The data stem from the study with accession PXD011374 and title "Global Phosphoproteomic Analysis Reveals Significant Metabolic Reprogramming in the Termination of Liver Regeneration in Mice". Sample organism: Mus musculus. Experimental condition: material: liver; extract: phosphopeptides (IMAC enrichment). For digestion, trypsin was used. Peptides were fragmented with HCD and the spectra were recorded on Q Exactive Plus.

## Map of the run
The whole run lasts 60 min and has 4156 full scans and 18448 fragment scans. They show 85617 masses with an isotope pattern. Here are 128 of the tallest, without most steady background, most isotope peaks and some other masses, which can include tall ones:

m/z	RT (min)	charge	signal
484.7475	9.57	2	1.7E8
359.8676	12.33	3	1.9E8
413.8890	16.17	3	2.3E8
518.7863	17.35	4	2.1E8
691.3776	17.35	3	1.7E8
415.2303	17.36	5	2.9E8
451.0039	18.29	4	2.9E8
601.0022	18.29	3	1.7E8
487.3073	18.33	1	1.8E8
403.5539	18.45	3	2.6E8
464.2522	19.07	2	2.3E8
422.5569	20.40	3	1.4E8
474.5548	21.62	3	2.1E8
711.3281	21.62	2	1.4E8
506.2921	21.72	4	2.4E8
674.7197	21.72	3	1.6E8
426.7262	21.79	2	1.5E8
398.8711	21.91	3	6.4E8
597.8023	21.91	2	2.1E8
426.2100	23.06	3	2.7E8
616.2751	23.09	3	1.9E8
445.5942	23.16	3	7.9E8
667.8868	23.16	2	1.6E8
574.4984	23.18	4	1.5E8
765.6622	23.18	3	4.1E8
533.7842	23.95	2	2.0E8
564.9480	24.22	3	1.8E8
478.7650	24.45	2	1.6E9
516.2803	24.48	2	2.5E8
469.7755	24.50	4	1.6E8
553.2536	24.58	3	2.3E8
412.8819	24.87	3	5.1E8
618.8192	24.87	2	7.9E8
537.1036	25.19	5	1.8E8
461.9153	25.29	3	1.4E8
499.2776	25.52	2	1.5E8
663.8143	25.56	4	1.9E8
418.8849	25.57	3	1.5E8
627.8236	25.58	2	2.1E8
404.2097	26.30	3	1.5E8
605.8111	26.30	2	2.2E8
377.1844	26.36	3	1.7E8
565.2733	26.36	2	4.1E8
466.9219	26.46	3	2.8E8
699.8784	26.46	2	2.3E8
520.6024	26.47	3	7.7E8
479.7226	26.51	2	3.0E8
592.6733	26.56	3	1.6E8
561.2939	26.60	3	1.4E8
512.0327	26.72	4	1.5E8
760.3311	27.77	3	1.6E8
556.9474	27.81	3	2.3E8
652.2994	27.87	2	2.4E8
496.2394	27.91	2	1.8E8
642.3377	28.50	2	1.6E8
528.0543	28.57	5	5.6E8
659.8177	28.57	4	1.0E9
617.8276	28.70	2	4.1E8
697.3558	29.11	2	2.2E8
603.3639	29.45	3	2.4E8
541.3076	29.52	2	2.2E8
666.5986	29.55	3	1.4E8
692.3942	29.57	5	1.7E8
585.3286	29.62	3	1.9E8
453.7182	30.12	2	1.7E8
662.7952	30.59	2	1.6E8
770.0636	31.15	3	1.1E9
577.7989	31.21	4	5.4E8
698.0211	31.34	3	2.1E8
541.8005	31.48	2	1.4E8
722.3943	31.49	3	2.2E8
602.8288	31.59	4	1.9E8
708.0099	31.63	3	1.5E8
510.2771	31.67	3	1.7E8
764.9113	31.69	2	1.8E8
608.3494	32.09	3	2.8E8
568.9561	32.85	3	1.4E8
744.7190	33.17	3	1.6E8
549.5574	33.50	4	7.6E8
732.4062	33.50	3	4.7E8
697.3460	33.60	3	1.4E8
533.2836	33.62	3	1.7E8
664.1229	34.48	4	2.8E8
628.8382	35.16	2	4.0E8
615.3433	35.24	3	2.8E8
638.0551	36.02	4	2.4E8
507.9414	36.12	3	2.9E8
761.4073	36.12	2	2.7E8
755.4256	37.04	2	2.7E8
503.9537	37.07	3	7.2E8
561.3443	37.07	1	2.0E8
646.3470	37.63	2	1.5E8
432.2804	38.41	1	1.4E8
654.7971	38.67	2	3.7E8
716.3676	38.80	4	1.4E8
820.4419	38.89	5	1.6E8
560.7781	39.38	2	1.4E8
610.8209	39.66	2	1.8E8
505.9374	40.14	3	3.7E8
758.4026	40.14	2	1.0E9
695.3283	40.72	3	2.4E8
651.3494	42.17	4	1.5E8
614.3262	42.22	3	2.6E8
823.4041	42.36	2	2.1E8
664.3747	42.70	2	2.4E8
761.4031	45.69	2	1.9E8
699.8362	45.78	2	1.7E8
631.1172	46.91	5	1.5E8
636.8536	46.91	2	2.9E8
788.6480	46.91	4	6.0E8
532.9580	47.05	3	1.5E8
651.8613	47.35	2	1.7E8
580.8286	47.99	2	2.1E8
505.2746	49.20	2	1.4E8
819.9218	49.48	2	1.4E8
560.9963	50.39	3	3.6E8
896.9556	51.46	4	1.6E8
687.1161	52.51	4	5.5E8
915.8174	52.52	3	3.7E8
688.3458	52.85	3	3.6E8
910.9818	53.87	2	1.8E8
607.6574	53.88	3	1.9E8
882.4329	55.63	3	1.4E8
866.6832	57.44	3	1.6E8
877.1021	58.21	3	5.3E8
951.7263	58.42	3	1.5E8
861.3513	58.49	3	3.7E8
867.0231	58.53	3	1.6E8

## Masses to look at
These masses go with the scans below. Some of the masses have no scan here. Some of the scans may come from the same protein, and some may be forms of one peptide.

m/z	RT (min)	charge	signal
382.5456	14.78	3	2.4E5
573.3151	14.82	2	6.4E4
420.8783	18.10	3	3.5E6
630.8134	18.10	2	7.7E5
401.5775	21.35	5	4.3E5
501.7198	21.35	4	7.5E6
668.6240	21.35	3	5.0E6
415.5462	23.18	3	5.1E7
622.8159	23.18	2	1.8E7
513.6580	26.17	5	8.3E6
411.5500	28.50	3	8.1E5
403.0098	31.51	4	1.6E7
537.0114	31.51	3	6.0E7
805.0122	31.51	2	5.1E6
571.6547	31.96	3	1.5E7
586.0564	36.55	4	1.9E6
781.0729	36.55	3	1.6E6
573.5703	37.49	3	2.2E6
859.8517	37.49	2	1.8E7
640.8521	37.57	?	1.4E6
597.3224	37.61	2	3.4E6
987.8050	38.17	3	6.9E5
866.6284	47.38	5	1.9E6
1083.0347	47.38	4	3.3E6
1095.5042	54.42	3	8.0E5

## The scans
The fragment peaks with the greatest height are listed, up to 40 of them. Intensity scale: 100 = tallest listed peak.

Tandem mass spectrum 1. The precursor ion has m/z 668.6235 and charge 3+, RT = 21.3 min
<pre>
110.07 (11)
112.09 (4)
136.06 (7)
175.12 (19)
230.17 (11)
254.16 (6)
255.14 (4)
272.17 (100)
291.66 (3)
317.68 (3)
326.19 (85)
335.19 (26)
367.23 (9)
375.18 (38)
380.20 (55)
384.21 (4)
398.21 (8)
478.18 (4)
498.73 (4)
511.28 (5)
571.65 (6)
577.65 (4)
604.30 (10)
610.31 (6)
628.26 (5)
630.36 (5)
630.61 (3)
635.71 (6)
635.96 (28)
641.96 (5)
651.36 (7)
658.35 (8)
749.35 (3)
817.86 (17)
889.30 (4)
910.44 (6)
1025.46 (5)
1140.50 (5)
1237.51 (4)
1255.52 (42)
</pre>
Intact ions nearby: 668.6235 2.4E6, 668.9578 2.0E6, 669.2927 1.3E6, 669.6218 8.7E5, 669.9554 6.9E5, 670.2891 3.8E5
Assignments:
- y1, 175.12
- y2, 272.17
- y6, 749.35
- y6^2+, 375.18
- b1, 367.23
- b3, 511.28
- b4, 658.35
- b5^2+, 398.21
- b6, 910.44
- b7, 1025.46
- b8, 1140.50
- b9, 1255.52
- b9^2+, 628.26
- y2-H2O, 254.16
- y2-NH3, 255.14
- y4-H2O, 478.18
- y6-H3PO4, 651.36
- y6-H3PO4^2+, 326.19
- y9-H3PO4^2+, 498.73
- b9-H2O, 1237.51
- b13-H3PO4^2+, 817.86
- a4, 630.36
- imm H, 110.07
- imm R-NH3, 112.09
- intact tag, 230.17
Proposed peptides:
  [TMT6plex]-HGSFHDDDDPRGS[Phospho]PR, probability 99%

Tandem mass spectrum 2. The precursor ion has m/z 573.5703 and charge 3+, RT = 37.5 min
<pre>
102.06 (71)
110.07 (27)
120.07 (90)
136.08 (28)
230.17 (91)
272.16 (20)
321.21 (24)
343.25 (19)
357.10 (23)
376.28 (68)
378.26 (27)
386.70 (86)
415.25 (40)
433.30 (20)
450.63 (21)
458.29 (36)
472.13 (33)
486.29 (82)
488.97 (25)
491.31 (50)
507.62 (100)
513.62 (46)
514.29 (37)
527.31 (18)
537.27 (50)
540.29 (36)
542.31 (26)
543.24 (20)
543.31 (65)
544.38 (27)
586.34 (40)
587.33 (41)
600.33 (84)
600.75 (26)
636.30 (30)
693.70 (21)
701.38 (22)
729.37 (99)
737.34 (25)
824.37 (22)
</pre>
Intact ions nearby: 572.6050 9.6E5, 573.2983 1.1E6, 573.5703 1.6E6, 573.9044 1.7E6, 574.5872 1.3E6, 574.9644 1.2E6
Assignments:
- y1, 120.07
- b3, 415.25
- b4, 486.29
- b5, 543.31
- b6, 600.33
- b7, 729.37
- y1-H2O, 102.06
- a4, 458.29
- a7, 701.38
- intact tag, 230.17
Proposed peptides:
  [TMT6plex]-AGGAGGEGS[Phospho]DDDTSLT, probability 85%

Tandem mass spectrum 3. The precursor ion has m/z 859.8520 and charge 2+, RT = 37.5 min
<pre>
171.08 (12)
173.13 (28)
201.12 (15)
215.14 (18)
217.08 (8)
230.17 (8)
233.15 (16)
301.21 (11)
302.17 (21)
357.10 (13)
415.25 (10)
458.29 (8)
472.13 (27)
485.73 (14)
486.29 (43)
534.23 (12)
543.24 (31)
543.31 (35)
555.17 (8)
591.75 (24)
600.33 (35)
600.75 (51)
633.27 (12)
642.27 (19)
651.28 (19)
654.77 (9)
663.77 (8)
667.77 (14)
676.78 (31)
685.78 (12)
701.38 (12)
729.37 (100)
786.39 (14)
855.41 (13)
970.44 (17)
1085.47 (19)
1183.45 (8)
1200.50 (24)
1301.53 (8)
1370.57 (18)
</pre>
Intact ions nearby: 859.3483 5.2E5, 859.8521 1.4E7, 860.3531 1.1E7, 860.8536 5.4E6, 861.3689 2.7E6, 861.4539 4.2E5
Same neutral mass as scan 2, in a different charge state and at about the same time. The peaks in common include that scan's b3, b4, b5, b6 and b7.
Assignments:
- y2, 233.15
- b1, 301.21
- b3, 415.25
- b4, 486.29
- b5, 543.31
- b6, 600.33
- b7, 729.37
- b8, 786.39
- b11, 1183.45
- y2-H2O, 215.14
- y3-H2O, 302.17
- b9-H3PO4, 855.41
- b10-H3PO4, 970.44
- b11-H3PO4, 1085.47
- b12-H3PO4, 1200.50
- b13-H3PO4, 1301.53
- a4, 458.29
- a7, 701.38
- int SL-CO, 173.13
- int SL, 201.12
- int DT, 217.08
- intact tag, 230.17
Proposed peptides:
  [TMT6plex]-AGGAGGEGS[Phospho]DDDTSLT, probability 99%

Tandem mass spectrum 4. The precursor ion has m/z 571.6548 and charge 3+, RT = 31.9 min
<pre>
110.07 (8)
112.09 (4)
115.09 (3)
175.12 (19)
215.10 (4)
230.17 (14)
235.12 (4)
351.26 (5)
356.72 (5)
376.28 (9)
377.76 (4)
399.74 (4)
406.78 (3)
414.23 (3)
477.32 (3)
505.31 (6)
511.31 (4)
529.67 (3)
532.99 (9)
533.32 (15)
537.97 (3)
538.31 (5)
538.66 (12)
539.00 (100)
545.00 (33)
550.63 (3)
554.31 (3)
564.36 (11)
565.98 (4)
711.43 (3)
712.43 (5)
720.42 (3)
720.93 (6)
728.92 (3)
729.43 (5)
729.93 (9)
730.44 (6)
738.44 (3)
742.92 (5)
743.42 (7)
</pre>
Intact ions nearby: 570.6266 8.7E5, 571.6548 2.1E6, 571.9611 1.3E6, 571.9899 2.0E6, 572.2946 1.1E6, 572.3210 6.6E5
Assignments:
- y1, 175.12
- b3-H3PO4^2+, 406.78
- b9-H3PO4^2+, 720.93
- p-H3PO4^3+, 539.00
- p-NH3^3+, 565.98
- imm R-NH3, 112.09
- intact tag, 230.17
Proposed peptides:
  [TMT6plex]-K[TMT6plex]RS[Phospho]EGLSLER, probability 50%
  [TMT6plex]-K[TMT6plex]RSEGLS[Phospho]LER, probability 10%
The site of the modification is ambiguous.

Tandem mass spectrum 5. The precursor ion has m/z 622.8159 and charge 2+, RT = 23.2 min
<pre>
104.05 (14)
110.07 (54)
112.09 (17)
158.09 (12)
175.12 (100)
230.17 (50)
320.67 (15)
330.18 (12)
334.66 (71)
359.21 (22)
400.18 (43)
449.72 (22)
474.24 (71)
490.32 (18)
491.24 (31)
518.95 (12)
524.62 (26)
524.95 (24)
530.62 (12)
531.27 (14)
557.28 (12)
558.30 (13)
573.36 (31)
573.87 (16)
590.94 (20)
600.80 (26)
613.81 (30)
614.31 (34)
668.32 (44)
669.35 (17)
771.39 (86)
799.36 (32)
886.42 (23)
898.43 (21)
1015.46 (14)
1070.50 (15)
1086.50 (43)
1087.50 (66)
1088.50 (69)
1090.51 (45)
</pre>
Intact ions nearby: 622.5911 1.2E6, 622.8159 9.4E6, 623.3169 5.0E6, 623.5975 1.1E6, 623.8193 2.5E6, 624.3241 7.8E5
Assignments:
- y1, 175.12
- y7, 771.39
- y8, 886.42
- b1, 359.21
- b2, 474.24
- b4, 668.32
- b4^2+, 334.66
- b5, 799.36
- b5^2+, 400.18
- b6, 898.43
- b6^2+, 449.72
- y1-NH3, 158.09
- y3-NH3, 330.18
- b7-H2O^2+, 491.24
- p-H2O^2+, 613.81
- p-NH3^2+, 614.31
- imm M, 104.05
- imm H, 110.07
- imm R-NH3, 112.09
- intact tag, 230.17
Proposed peptides:
  [TMT6plex]-EDGHMVTAR, probability 99%

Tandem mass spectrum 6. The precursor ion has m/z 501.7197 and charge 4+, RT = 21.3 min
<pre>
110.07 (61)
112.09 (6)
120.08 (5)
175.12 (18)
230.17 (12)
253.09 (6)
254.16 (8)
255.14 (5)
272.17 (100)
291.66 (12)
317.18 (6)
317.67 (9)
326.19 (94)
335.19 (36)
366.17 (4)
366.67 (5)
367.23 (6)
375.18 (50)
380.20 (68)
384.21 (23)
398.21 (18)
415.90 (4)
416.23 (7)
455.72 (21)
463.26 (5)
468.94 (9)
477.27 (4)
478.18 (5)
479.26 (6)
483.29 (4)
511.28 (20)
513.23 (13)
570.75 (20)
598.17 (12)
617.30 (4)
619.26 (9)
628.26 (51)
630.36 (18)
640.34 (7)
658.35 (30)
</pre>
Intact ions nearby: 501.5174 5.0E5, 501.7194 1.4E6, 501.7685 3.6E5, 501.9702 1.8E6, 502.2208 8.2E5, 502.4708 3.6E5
Same neutral mass as scan 1, in a different charge state and at about the same time. Shared peaks include that scan's b1, b3, b4, b5^2+, b9^2+, y1, y2 and y6^2+.
Assignments:
- y1, 175.12
- y2, 272.17
- y6^2+, 375.18
- b1, 367.23
- b3, 511.28
- b4, 658.35
- b5^2+, 398.21
- b6^2+, 455.72
- b7^2+, 513.23
- b8^2+, 570.75
- b9^2+, 628.26
- y2-H2O, 254.16
- y2-NH3, 255.14
- y4-H2O, 478.18
- y6-H3PO4^2+, 326.19
- b4-H2O, 640.34
- b9-H2O^2+, 619.26
- a3, 483.29
- a4, 630.36
- int HD, 253.09
- imm H, 110.07
- imm R-NH3, 112.09
- imm F, 120.08
- intact tag, 230.17
Proposed peptides:
  [TMT6plex]-HGSFHDDDDPRGS[Phospho]PR, probability 99%

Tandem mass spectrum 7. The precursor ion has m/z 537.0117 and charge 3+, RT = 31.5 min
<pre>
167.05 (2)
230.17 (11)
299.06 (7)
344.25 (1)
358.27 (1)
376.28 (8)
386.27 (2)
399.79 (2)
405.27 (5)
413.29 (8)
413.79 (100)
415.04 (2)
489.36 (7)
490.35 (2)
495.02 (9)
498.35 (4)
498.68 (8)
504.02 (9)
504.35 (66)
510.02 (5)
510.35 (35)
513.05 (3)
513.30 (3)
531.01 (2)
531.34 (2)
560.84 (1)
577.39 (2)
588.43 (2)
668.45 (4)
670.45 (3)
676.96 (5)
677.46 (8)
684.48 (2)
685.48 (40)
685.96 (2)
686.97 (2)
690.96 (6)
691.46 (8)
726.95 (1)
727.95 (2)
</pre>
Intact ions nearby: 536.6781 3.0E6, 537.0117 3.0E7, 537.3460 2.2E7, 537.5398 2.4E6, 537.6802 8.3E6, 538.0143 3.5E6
Assignments:
- y1, 376.28
- y2, 489.36
- y3, 588.43
- y4, 685.48
- b1, 386.27
- b5^2+, 560.84
- y4-NH3, 668.45
- b3-H3PO4^2+, 413.79
- p-H3PO4^3+, 504.35
- p-H2O^3+, 531.01
- intact tag, 230.17
- p-H2O^3+ 13C, 531.34
Proposed peptides:
  [TMT6plex]-RK[TMT6plex]T[Phospho]PVLK[TMT6plex], probability 99%

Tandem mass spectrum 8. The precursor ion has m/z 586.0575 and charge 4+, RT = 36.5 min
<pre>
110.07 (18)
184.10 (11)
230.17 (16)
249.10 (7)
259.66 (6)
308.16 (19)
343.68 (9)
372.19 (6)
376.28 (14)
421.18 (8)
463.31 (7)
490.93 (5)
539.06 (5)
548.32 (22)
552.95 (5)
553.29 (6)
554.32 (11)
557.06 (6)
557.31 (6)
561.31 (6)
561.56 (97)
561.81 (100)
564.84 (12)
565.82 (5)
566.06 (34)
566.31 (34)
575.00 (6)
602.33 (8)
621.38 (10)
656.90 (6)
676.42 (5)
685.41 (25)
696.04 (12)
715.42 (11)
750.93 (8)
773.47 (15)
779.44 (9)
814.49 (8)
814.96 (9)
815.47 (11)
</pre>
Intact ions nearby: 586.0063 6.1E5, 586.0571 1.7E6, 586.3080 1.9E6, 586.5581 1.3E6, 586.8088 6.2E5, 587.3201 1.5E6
Assignments:
- y1, 376.28
- y2, 463.31
- y5, 676.42
- y6, 773.47
- y9^2+, 564.84
- y10^2+, 621.38
- y11^2+, 656.90
- y12^2+, 685.41
- y13^2+, 750.93
- y14^2+, 779.44
- y15^2+, 814.96
- b5^2+, 421.18
- b3-H3PO4^2+, 308.16
- b4-H3PO4^2+, 343.68
- b5-H3PO4^2+, 372.19
- p-H3PO4^4+, 561.56
- intact tag, 230.17
- p-H3PO4^4+ 13C, 561.81
- y15^2+ 13C, 815.47
Proposed peptides:
  [TMT6plex]-RC[Carbamidomethyl]S[Phospho]AGMGALAQRPGGVSK[TMT6plex], probability 99%

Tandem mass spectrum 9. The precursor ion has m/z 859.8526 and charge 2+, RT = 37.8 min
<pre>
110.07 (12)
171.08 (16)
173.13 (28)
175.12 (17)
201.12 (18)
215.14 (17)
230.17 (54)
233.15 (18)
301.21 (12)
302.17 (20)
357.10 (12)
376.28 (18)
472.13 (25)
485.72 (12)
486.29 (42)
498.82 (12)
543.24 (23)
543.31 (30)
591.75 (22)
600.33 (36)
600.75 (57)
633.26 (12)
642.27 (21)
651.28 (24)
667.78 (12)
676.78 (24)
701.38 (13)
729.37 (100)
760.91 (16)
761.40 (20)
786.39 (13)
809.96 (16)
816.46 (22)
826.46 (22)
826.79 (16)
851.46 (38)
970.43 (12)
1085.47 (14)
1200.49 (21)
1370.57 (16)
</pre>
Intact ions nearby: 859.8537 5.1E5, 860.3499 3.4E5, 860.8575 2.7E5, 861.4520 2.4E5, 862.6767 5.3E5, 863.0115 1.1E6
The same precursor as scan 3 and at about the same time. Shared peaks include scan 3's b1, b4, b5, b6, b7, b8 and y2.
Assignments:
- y2, 233.15
- b1, 301.21
- b4, 486.29
- b5, 543.31
- b6, 600.33
- b7, 729.37
- b8, 786.39
- y2-H2O, 215.14
- y3-H2O, 302.17
- b11-H3PO4, 1085.47
- b12-H3PO4, 1200.49
- a7, 701.38
- intact tag, 230.17
Proposed peptides:
  [TMT6plex]-AGGAGGEGS[Phospho]DDDTSLT, probability 99%

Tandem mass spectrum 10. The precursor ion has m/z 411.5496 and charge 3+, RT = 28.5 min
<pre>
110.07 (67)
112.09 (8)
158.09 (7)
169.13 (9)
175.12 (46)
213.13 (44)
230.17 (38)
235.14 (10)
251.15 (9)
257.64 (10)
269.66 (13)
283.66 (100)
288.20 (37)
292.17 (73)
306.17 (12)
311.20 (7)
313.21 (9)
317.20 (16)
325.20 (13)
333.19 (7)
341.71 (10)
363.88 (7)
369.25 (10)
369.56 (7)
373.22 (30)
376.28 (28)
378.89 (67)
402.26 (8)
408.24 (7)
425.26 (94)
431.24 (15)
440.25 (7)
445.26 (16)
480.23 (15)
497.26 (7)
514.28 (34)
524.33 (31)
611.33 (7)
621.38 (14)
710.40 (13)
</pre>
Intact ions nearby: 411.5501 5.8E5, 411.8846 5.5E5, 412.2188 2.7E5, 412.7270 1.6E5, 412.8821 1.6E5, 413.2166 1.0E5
Assignments:
- y1, 175.12
- y2, 288.20
- y3, 425.26
- y3^2+, 213.13
- y4, 524.33
- y5, 621.38
- y5^2+, 311.20
- b1, 317.20
- b2, 445.26
- y1-NH3, 158.09
- y3-NH3, 408.24
- b3-H3PO4, 514.28
- b4-H3PO4, 611.33
- b5-H3PO4, 710.40
- p-H3PO4^3+, 378.89
- int HL, 251.15
- imm H, 110.07
- imm R-NH3, 112.09
- intact tag, 230.17
Proposed peptides:
  [TMT6plex]-SQS[Phospho]PVHLR, probability 99%

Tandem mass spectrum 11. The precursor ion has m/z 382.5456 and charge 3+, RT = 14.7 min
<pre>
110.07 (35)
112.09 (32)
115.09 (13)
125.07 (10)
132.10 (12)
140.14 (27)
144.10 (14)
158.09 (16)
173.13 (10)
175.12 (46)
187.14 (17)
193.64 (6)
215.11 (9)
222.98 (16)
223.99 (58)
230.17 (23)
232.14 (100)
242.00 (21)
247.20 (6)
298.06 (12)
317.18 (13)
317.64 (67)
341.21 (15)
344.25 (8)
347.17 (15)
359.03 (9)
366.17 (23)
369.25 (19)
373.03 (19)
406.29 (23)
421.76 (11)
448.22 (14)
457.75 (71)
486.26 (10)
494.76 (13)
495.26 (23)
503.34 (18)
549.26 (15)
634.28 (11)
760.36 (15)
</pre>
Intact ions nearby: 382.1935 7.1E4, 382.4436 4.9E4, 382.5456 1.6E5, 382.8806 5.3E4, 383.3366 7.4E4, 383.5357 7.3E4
Assignments:
- y1, 175.12
- y2, 232.14
- y3, 347.17
- y4, 448.22
- y5, 549.26
- y7, 760.36
- b1^2+, 193.64
- b6^2+, 457.75
- b7^2+, 486.26
- y1-NH3, 158.09
- y2-NH3, 215.11
- imm R-NH3, 112.09
- intact tag, 230.17
Proposed peptides:
  [TMT6plex]-RPNTTDGR, probability 99%

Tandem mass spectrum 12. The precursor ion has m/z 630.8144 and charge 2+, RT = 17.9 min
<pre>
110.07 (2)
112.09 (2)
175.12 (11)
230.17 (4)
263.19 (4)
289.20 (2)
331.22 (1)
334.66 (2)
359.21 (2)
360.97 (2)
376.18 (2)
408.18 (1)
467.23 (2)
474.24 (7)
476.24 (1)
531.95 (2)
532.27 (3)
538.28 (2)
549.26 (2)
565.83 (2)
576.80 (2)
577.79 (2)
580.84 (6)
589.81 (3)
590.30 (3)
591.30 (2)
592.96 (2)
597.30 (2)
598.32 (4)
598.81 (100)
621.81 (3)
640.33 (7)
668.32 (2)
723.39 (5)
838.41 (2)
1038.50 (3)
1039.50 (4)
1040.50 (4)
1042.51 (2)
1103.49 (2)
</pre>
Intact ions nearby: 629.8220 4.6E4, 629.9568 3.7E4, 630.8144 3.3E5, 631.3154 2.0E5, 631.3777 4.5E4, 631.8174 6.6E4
Relative to scan 5, this peptide measures about 16.00 Da heavier. The peaks in common include scan 5's b1, b2, b4, b4^2+ and y1. Shifted by that mass, divided by the ion's charge: scan 5's b5^2+ to 408.18.
Assignments:
- y1, 175.12
- b1, 359.21
- b2, 474.24
- b4, 668.32
- b4^2+, 334.66
- b5^2+, 408.18
- y7-CH4SO, 723.39
- y8-CH4SO, 838.41
- a1, 331.22
- a4, 640.33
- p-CH4SO^2+, 598.81
- p-H2O^2+, 621.81
- imm H, 110.07
- imm R-NH3, 112.09
- intact tag, 230.17
Proposed peptides:
  [TMT6plex]-EDGHM[Oxidation]VTAR, probability 90%

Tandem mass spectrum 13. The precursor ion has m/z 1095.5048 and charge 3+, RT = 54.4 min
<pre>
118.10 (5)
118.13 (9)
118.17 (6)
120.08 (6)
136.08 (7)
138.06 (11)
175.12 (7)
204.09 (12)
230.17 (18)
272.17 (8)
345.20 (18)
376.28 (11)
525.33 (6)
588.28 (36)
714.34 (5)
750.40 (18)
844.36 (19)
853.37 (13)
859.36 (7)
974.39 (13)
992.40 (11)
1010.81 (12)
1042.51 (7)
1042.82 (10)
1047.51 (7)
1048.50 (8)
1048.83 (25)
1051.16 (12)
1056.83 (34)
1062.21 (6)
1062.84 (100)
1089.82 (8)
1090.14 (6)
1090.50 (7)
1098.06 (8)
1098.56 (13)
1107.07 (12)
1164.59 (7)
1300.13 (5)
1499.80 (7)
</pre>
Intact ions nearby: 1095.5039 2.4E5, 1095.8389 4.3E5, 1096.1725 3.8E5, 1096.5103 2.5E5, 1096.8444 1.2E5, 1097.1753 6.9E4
Assignments:
- y1, 175.12
- y2, 272.17
- y4, 525.33
- y13, 1499.80
- y13^2+, 750.40
- y19^2+, 1107.07
- y20^2+, 1164.59
- b1, 345.20
- b3, 588.28
- y19-H2O^2+, 1098.06
- y19-NH3^2+, 1098.56
- y23-H3PO4^2+, 1300.13
- b6-H3PO4, 859.36
- b7-H3PO4, 974.39
- b13-H3PO4^2+, 844.36
- p-H3PO4^3+, 1062.84
- p-NH3^3+, 1089.82
- intact tag, 230.17
Proposed peptides:
  [TMT6plex]-DQDSS[Phospho]DDERALEDWVSSETTALPRPR, probability 55%
  [TMT6plex]-DQDS[Phospho]SDDERALEDWVSSETTALPRPR, probability 35%
The site of the modification is ambiguous.

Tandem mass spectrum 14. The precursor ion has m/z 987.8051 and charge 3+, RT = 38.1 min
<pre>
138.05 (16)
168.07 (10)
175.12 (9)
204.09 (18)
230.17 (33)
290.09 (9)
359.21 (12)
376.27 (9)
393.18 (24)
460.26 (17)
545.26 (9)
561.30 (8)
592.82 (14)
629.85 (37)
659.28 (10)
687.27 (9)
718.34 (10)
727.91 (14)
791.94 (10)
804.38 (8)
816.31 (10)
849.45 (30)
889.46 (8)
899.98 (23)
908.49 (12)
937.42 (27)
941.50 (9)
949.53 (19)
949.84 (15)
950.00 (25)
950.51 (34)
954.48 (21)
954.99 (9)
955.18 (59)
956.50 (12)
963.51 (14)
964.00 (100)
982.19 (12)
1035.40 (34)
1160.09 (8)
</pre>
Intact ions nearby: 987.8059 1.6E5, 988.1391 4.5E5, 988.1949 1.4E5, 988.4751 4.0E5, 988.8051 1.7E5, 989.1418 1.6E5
Assignments:
- y5, 545.26
- y9, 1035.40
- b1, 359.21
- b2, 460.26
- b7^2+, 629.85
- b9^2+, 727.91
- b10^2+, 791.94
- b11^2+, 849.45
- b12^2+, 899.98
- b13^2+, 964.00
- y9-H3PO4, 937.42
- b13-H2O^2+, 954.99
- b17-H3PO4^2+, 1160.09
- intact tag, 230.17
Proposed peptides:
  [TMT6plex]-ETPSC[Carbamidomethyl]PK[TMT6plex]PVQDTQPPES[Phospho]PVENS, probability 90%

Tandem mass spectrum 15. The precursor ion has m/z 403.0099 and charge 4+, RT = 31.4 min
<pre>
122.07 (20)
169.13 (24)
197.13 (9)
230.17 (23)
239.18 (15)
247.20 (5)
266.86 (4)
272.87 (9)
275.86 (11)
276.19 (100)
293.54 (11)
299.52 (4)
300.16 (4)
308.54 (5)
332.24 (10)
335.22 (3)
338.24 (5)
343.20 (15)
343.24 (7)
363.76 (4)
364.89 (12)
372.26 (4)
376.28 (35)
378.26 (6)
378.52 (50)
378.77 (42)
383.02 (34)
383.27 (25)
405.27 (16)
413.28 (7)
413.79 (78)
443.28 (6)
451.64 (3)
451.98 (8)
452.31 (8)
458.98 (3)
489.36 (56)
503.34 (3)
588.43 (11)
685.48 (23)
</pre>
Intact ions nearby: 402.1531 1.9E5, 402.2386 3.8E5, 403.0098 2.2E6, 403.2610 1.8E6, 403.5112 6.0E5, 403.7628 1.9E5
The same neutral mass as scan 7, in a different charge state and at about the same time. The peaks in common include that scan's y1, y2, y3 and y4.
Assignments:
- y1, 376.28
- y2, 489.36
- y3, 588.43
- y4, 685.48
- y4^2+, 343.24
- b2^2+, 372.26
- b2-NH3^2+, 363.76
- b3-H3PO4^2+, 413.79
- p-H3PO4^4+, 378.52
- intact tag, 230.17
- p-H3PO4^4+ 13C, 378.77
Proposed peptides:
  [TMT6plex]-RK[TMT6plex]T[Phospho]PVLK[TMT6plex], probability 99%

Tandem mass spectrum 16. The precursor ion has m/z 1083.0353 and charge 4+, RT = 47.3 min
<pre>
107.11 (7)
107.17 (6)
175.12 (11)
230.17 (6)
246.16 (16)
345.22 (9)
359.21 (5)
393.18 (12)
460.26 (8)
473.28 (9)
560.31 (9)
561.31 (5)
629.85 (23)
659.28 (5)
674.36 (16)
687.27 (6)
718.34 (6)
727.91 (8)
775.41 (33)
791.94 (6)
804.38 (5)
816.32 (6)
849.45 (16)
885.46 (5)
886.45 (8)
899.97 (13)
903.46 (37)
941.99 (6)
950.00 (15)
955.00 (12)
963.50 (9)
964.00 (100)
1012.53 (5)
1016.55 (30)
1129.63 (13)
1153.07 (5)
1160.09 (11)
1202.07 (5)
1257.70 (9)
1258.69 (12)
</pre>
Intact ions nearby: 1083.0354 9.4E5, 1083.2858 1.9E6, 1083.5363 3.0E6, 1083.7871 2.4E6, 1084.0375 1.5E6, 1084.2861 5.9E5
Compared with scan 14, the neutral mass is about 1367.72 Da heavier. The peaks in common include scan 14's b1, b2, b7^2+, b9^2+, b10^2+, b11^2+, b12^2+ and b13^2+.
Assignments:
- y1, 175.12
- y2, 246.16
- y3, 345.22
- y5, 473.28
- y6, 560.31
- y7, 674.36
- y8, 775.41
- y9, 903.46
- y10, 1016.55
- y11, 1129.63
- y12, 1257.70
- y22^2+, 1202.07
- b1, 359.21
- b2, 460.26
- b5, 804.38
- b7, 1258.69
- b7^2+, 629.85
- b9^2+, 727.91
- b10^2+, 791.94
- b11^2+, 849.45
- b12^2+, 899.97
- b13^2+, 964.00
- b14^2+, 1012.53
- y9-H2O, 885.46
- y22-H3PO4^2+, 1153.07
- b13-H2O^2+, 955.00
- b17-H3PO4^2+, 1160.09
- int PPES[Phospho]PV, 687.27
- intact tag, 230.17
Proposed peptides:
  [TMT6plex]-ETPSC[Carbamidomethyl]PK[TMT6plex]PVQDTQPPES[Phospho]PVENSEQLLQTNSGAVAR, probability 90%
  [TMT6plex]-ETPSC[Carbamidomethyl]PK[TMT6plex]PVQDTQPPESPVENS[Phospho]EQLLQTNSGAVAR, probability 5%
The site of the modification is ambiguous.

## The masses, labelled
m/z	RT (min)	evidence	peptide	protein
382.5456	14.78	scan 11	[TMT6plex]-RPNTTDGR	Dcaf8
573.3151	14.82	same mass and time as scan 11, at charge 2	[TMT6plex]-RPNTTDGR	Dcaf8
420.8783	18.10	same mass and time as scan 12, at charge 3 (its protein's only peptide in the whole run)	[TMT6plex]-EDGHM[Oxidation]VTAR	Mtarc2 (rests on one peptide)
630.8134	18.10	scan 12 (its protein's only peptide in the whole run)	[TMT6plex]-EDGHM[Oxidation]VTAR	Mtarc2 (rests on one peptide)
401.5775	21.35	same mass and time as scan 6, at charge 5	[TMT6plex]-HGSFHDDDDPRGS[Phospho]PR	Spen
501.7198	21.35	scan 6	[TMT6plex]-HGSFHDDDDPRGS[Phospho]PR	Spen
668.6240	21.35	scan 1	[TMT6plex]-HGSFHDDDDPRGS[Phospho]PR	Spen
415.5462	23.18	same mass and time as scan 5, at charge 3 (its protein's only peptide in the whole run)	[TMT6plex]-EDGHMVTAR	Mtarc2 (rests on one peptide)
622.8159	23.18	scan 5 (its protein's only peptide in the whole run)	[TMT6plex]-EDGHMVTAR	Mtarc2 (rests on one peptide)
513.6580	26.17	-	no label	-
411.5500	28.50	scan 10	[TMT6plex]-SQS[Phospho]PVHLR	Spen
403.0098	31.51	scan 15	[TMT6plex]-RK[TMT6plex]T[Phospho]PVLK[TMT6plex]	Hdgfl2
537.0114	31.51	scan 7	[TMT6plex]-RK[TMT6plex]T[Phospho]PVLK[TMT6plex]	Hdgfl2
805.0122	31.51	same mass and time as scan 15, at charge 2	[TMT6plex]-RK[TMT6plex]T[Phospho]PVLK[TMT6plex]	Hdgfl2
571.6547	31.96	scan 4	[TMT6plex]-K[TMT6plex]RS[Phospho]EGLSLER (uncertain)	Hdgfl2, if the peptide is right
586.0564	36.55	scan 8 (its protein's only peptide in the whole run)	[TMT6plex]-RC[Carbamidomethyl]S[Phospho]AGMGALAQRPGGVSK[TMT6plex]	Kctd5 (rests on one peptide)
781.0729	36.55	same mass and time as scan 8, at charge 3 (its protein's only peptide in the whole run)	[TMT6plex]-RC[Carbamidomethyl]S[Phospho]AGMGALAQRPGGVSK[TMT6plex]	Kctd5 (rests on one peptide)
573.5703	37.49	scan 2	[TMT6plex]-AGGAGGEGS[Phospho]DDDTSLT	Stard10
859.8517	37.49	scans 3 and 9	[TMT6plex]-AGGAGGEGS[Phospho]DDDTSLT	Stard10
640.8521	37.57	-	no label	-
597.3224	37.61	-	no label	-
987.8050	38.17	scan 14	[TMT6plex]-ETPSC[Carbamidomethyl]PK[TMT6plex]PVQDTQPPES[Phospho]PVENS	Mavs
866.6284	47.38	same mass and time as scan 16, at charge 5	[TMT6plex]-ETPSC[Carbamidomethyl]PK[TMT6plex]PVQDTQPPES[Phospho]PVENSEQLLQTNSGAVAR (site uncertain)	Mavs
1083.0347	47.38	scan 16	[TMT6plex]-ETPSC[Carbamidomethyl]PK[TMT6plex]PVQDTQPPES[Phospho]PVENSEQLLQTNSGAVAR (site uncertain)	Mavs
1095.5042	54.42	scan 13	[TMT6plex]-DQDSS[Phospho]DDERALEDWVSSETTALPRPR (site uncertain)	Dcaf8

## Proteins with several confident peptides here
- Scans 1, 6 and 10: 2 peptides of Msx2-interacting protein (Spen, Q62504). These scans cover residues 747-754 and 1281-1295 of its 3644 residues.
- Scans 11 and 13: 2 peptides of DDB1- and CUL4-associated factor 8 (Dcaf8, Q8N7N5). These scans cover residues 5-12 and 120-145 of its 591 residues.
- Scans 14 and 16: 2 peptides of Mitochondrial antiviral-signaling protein (Mavs, Q8VCF0). These scans cover residues 136-170 of its 503 residues.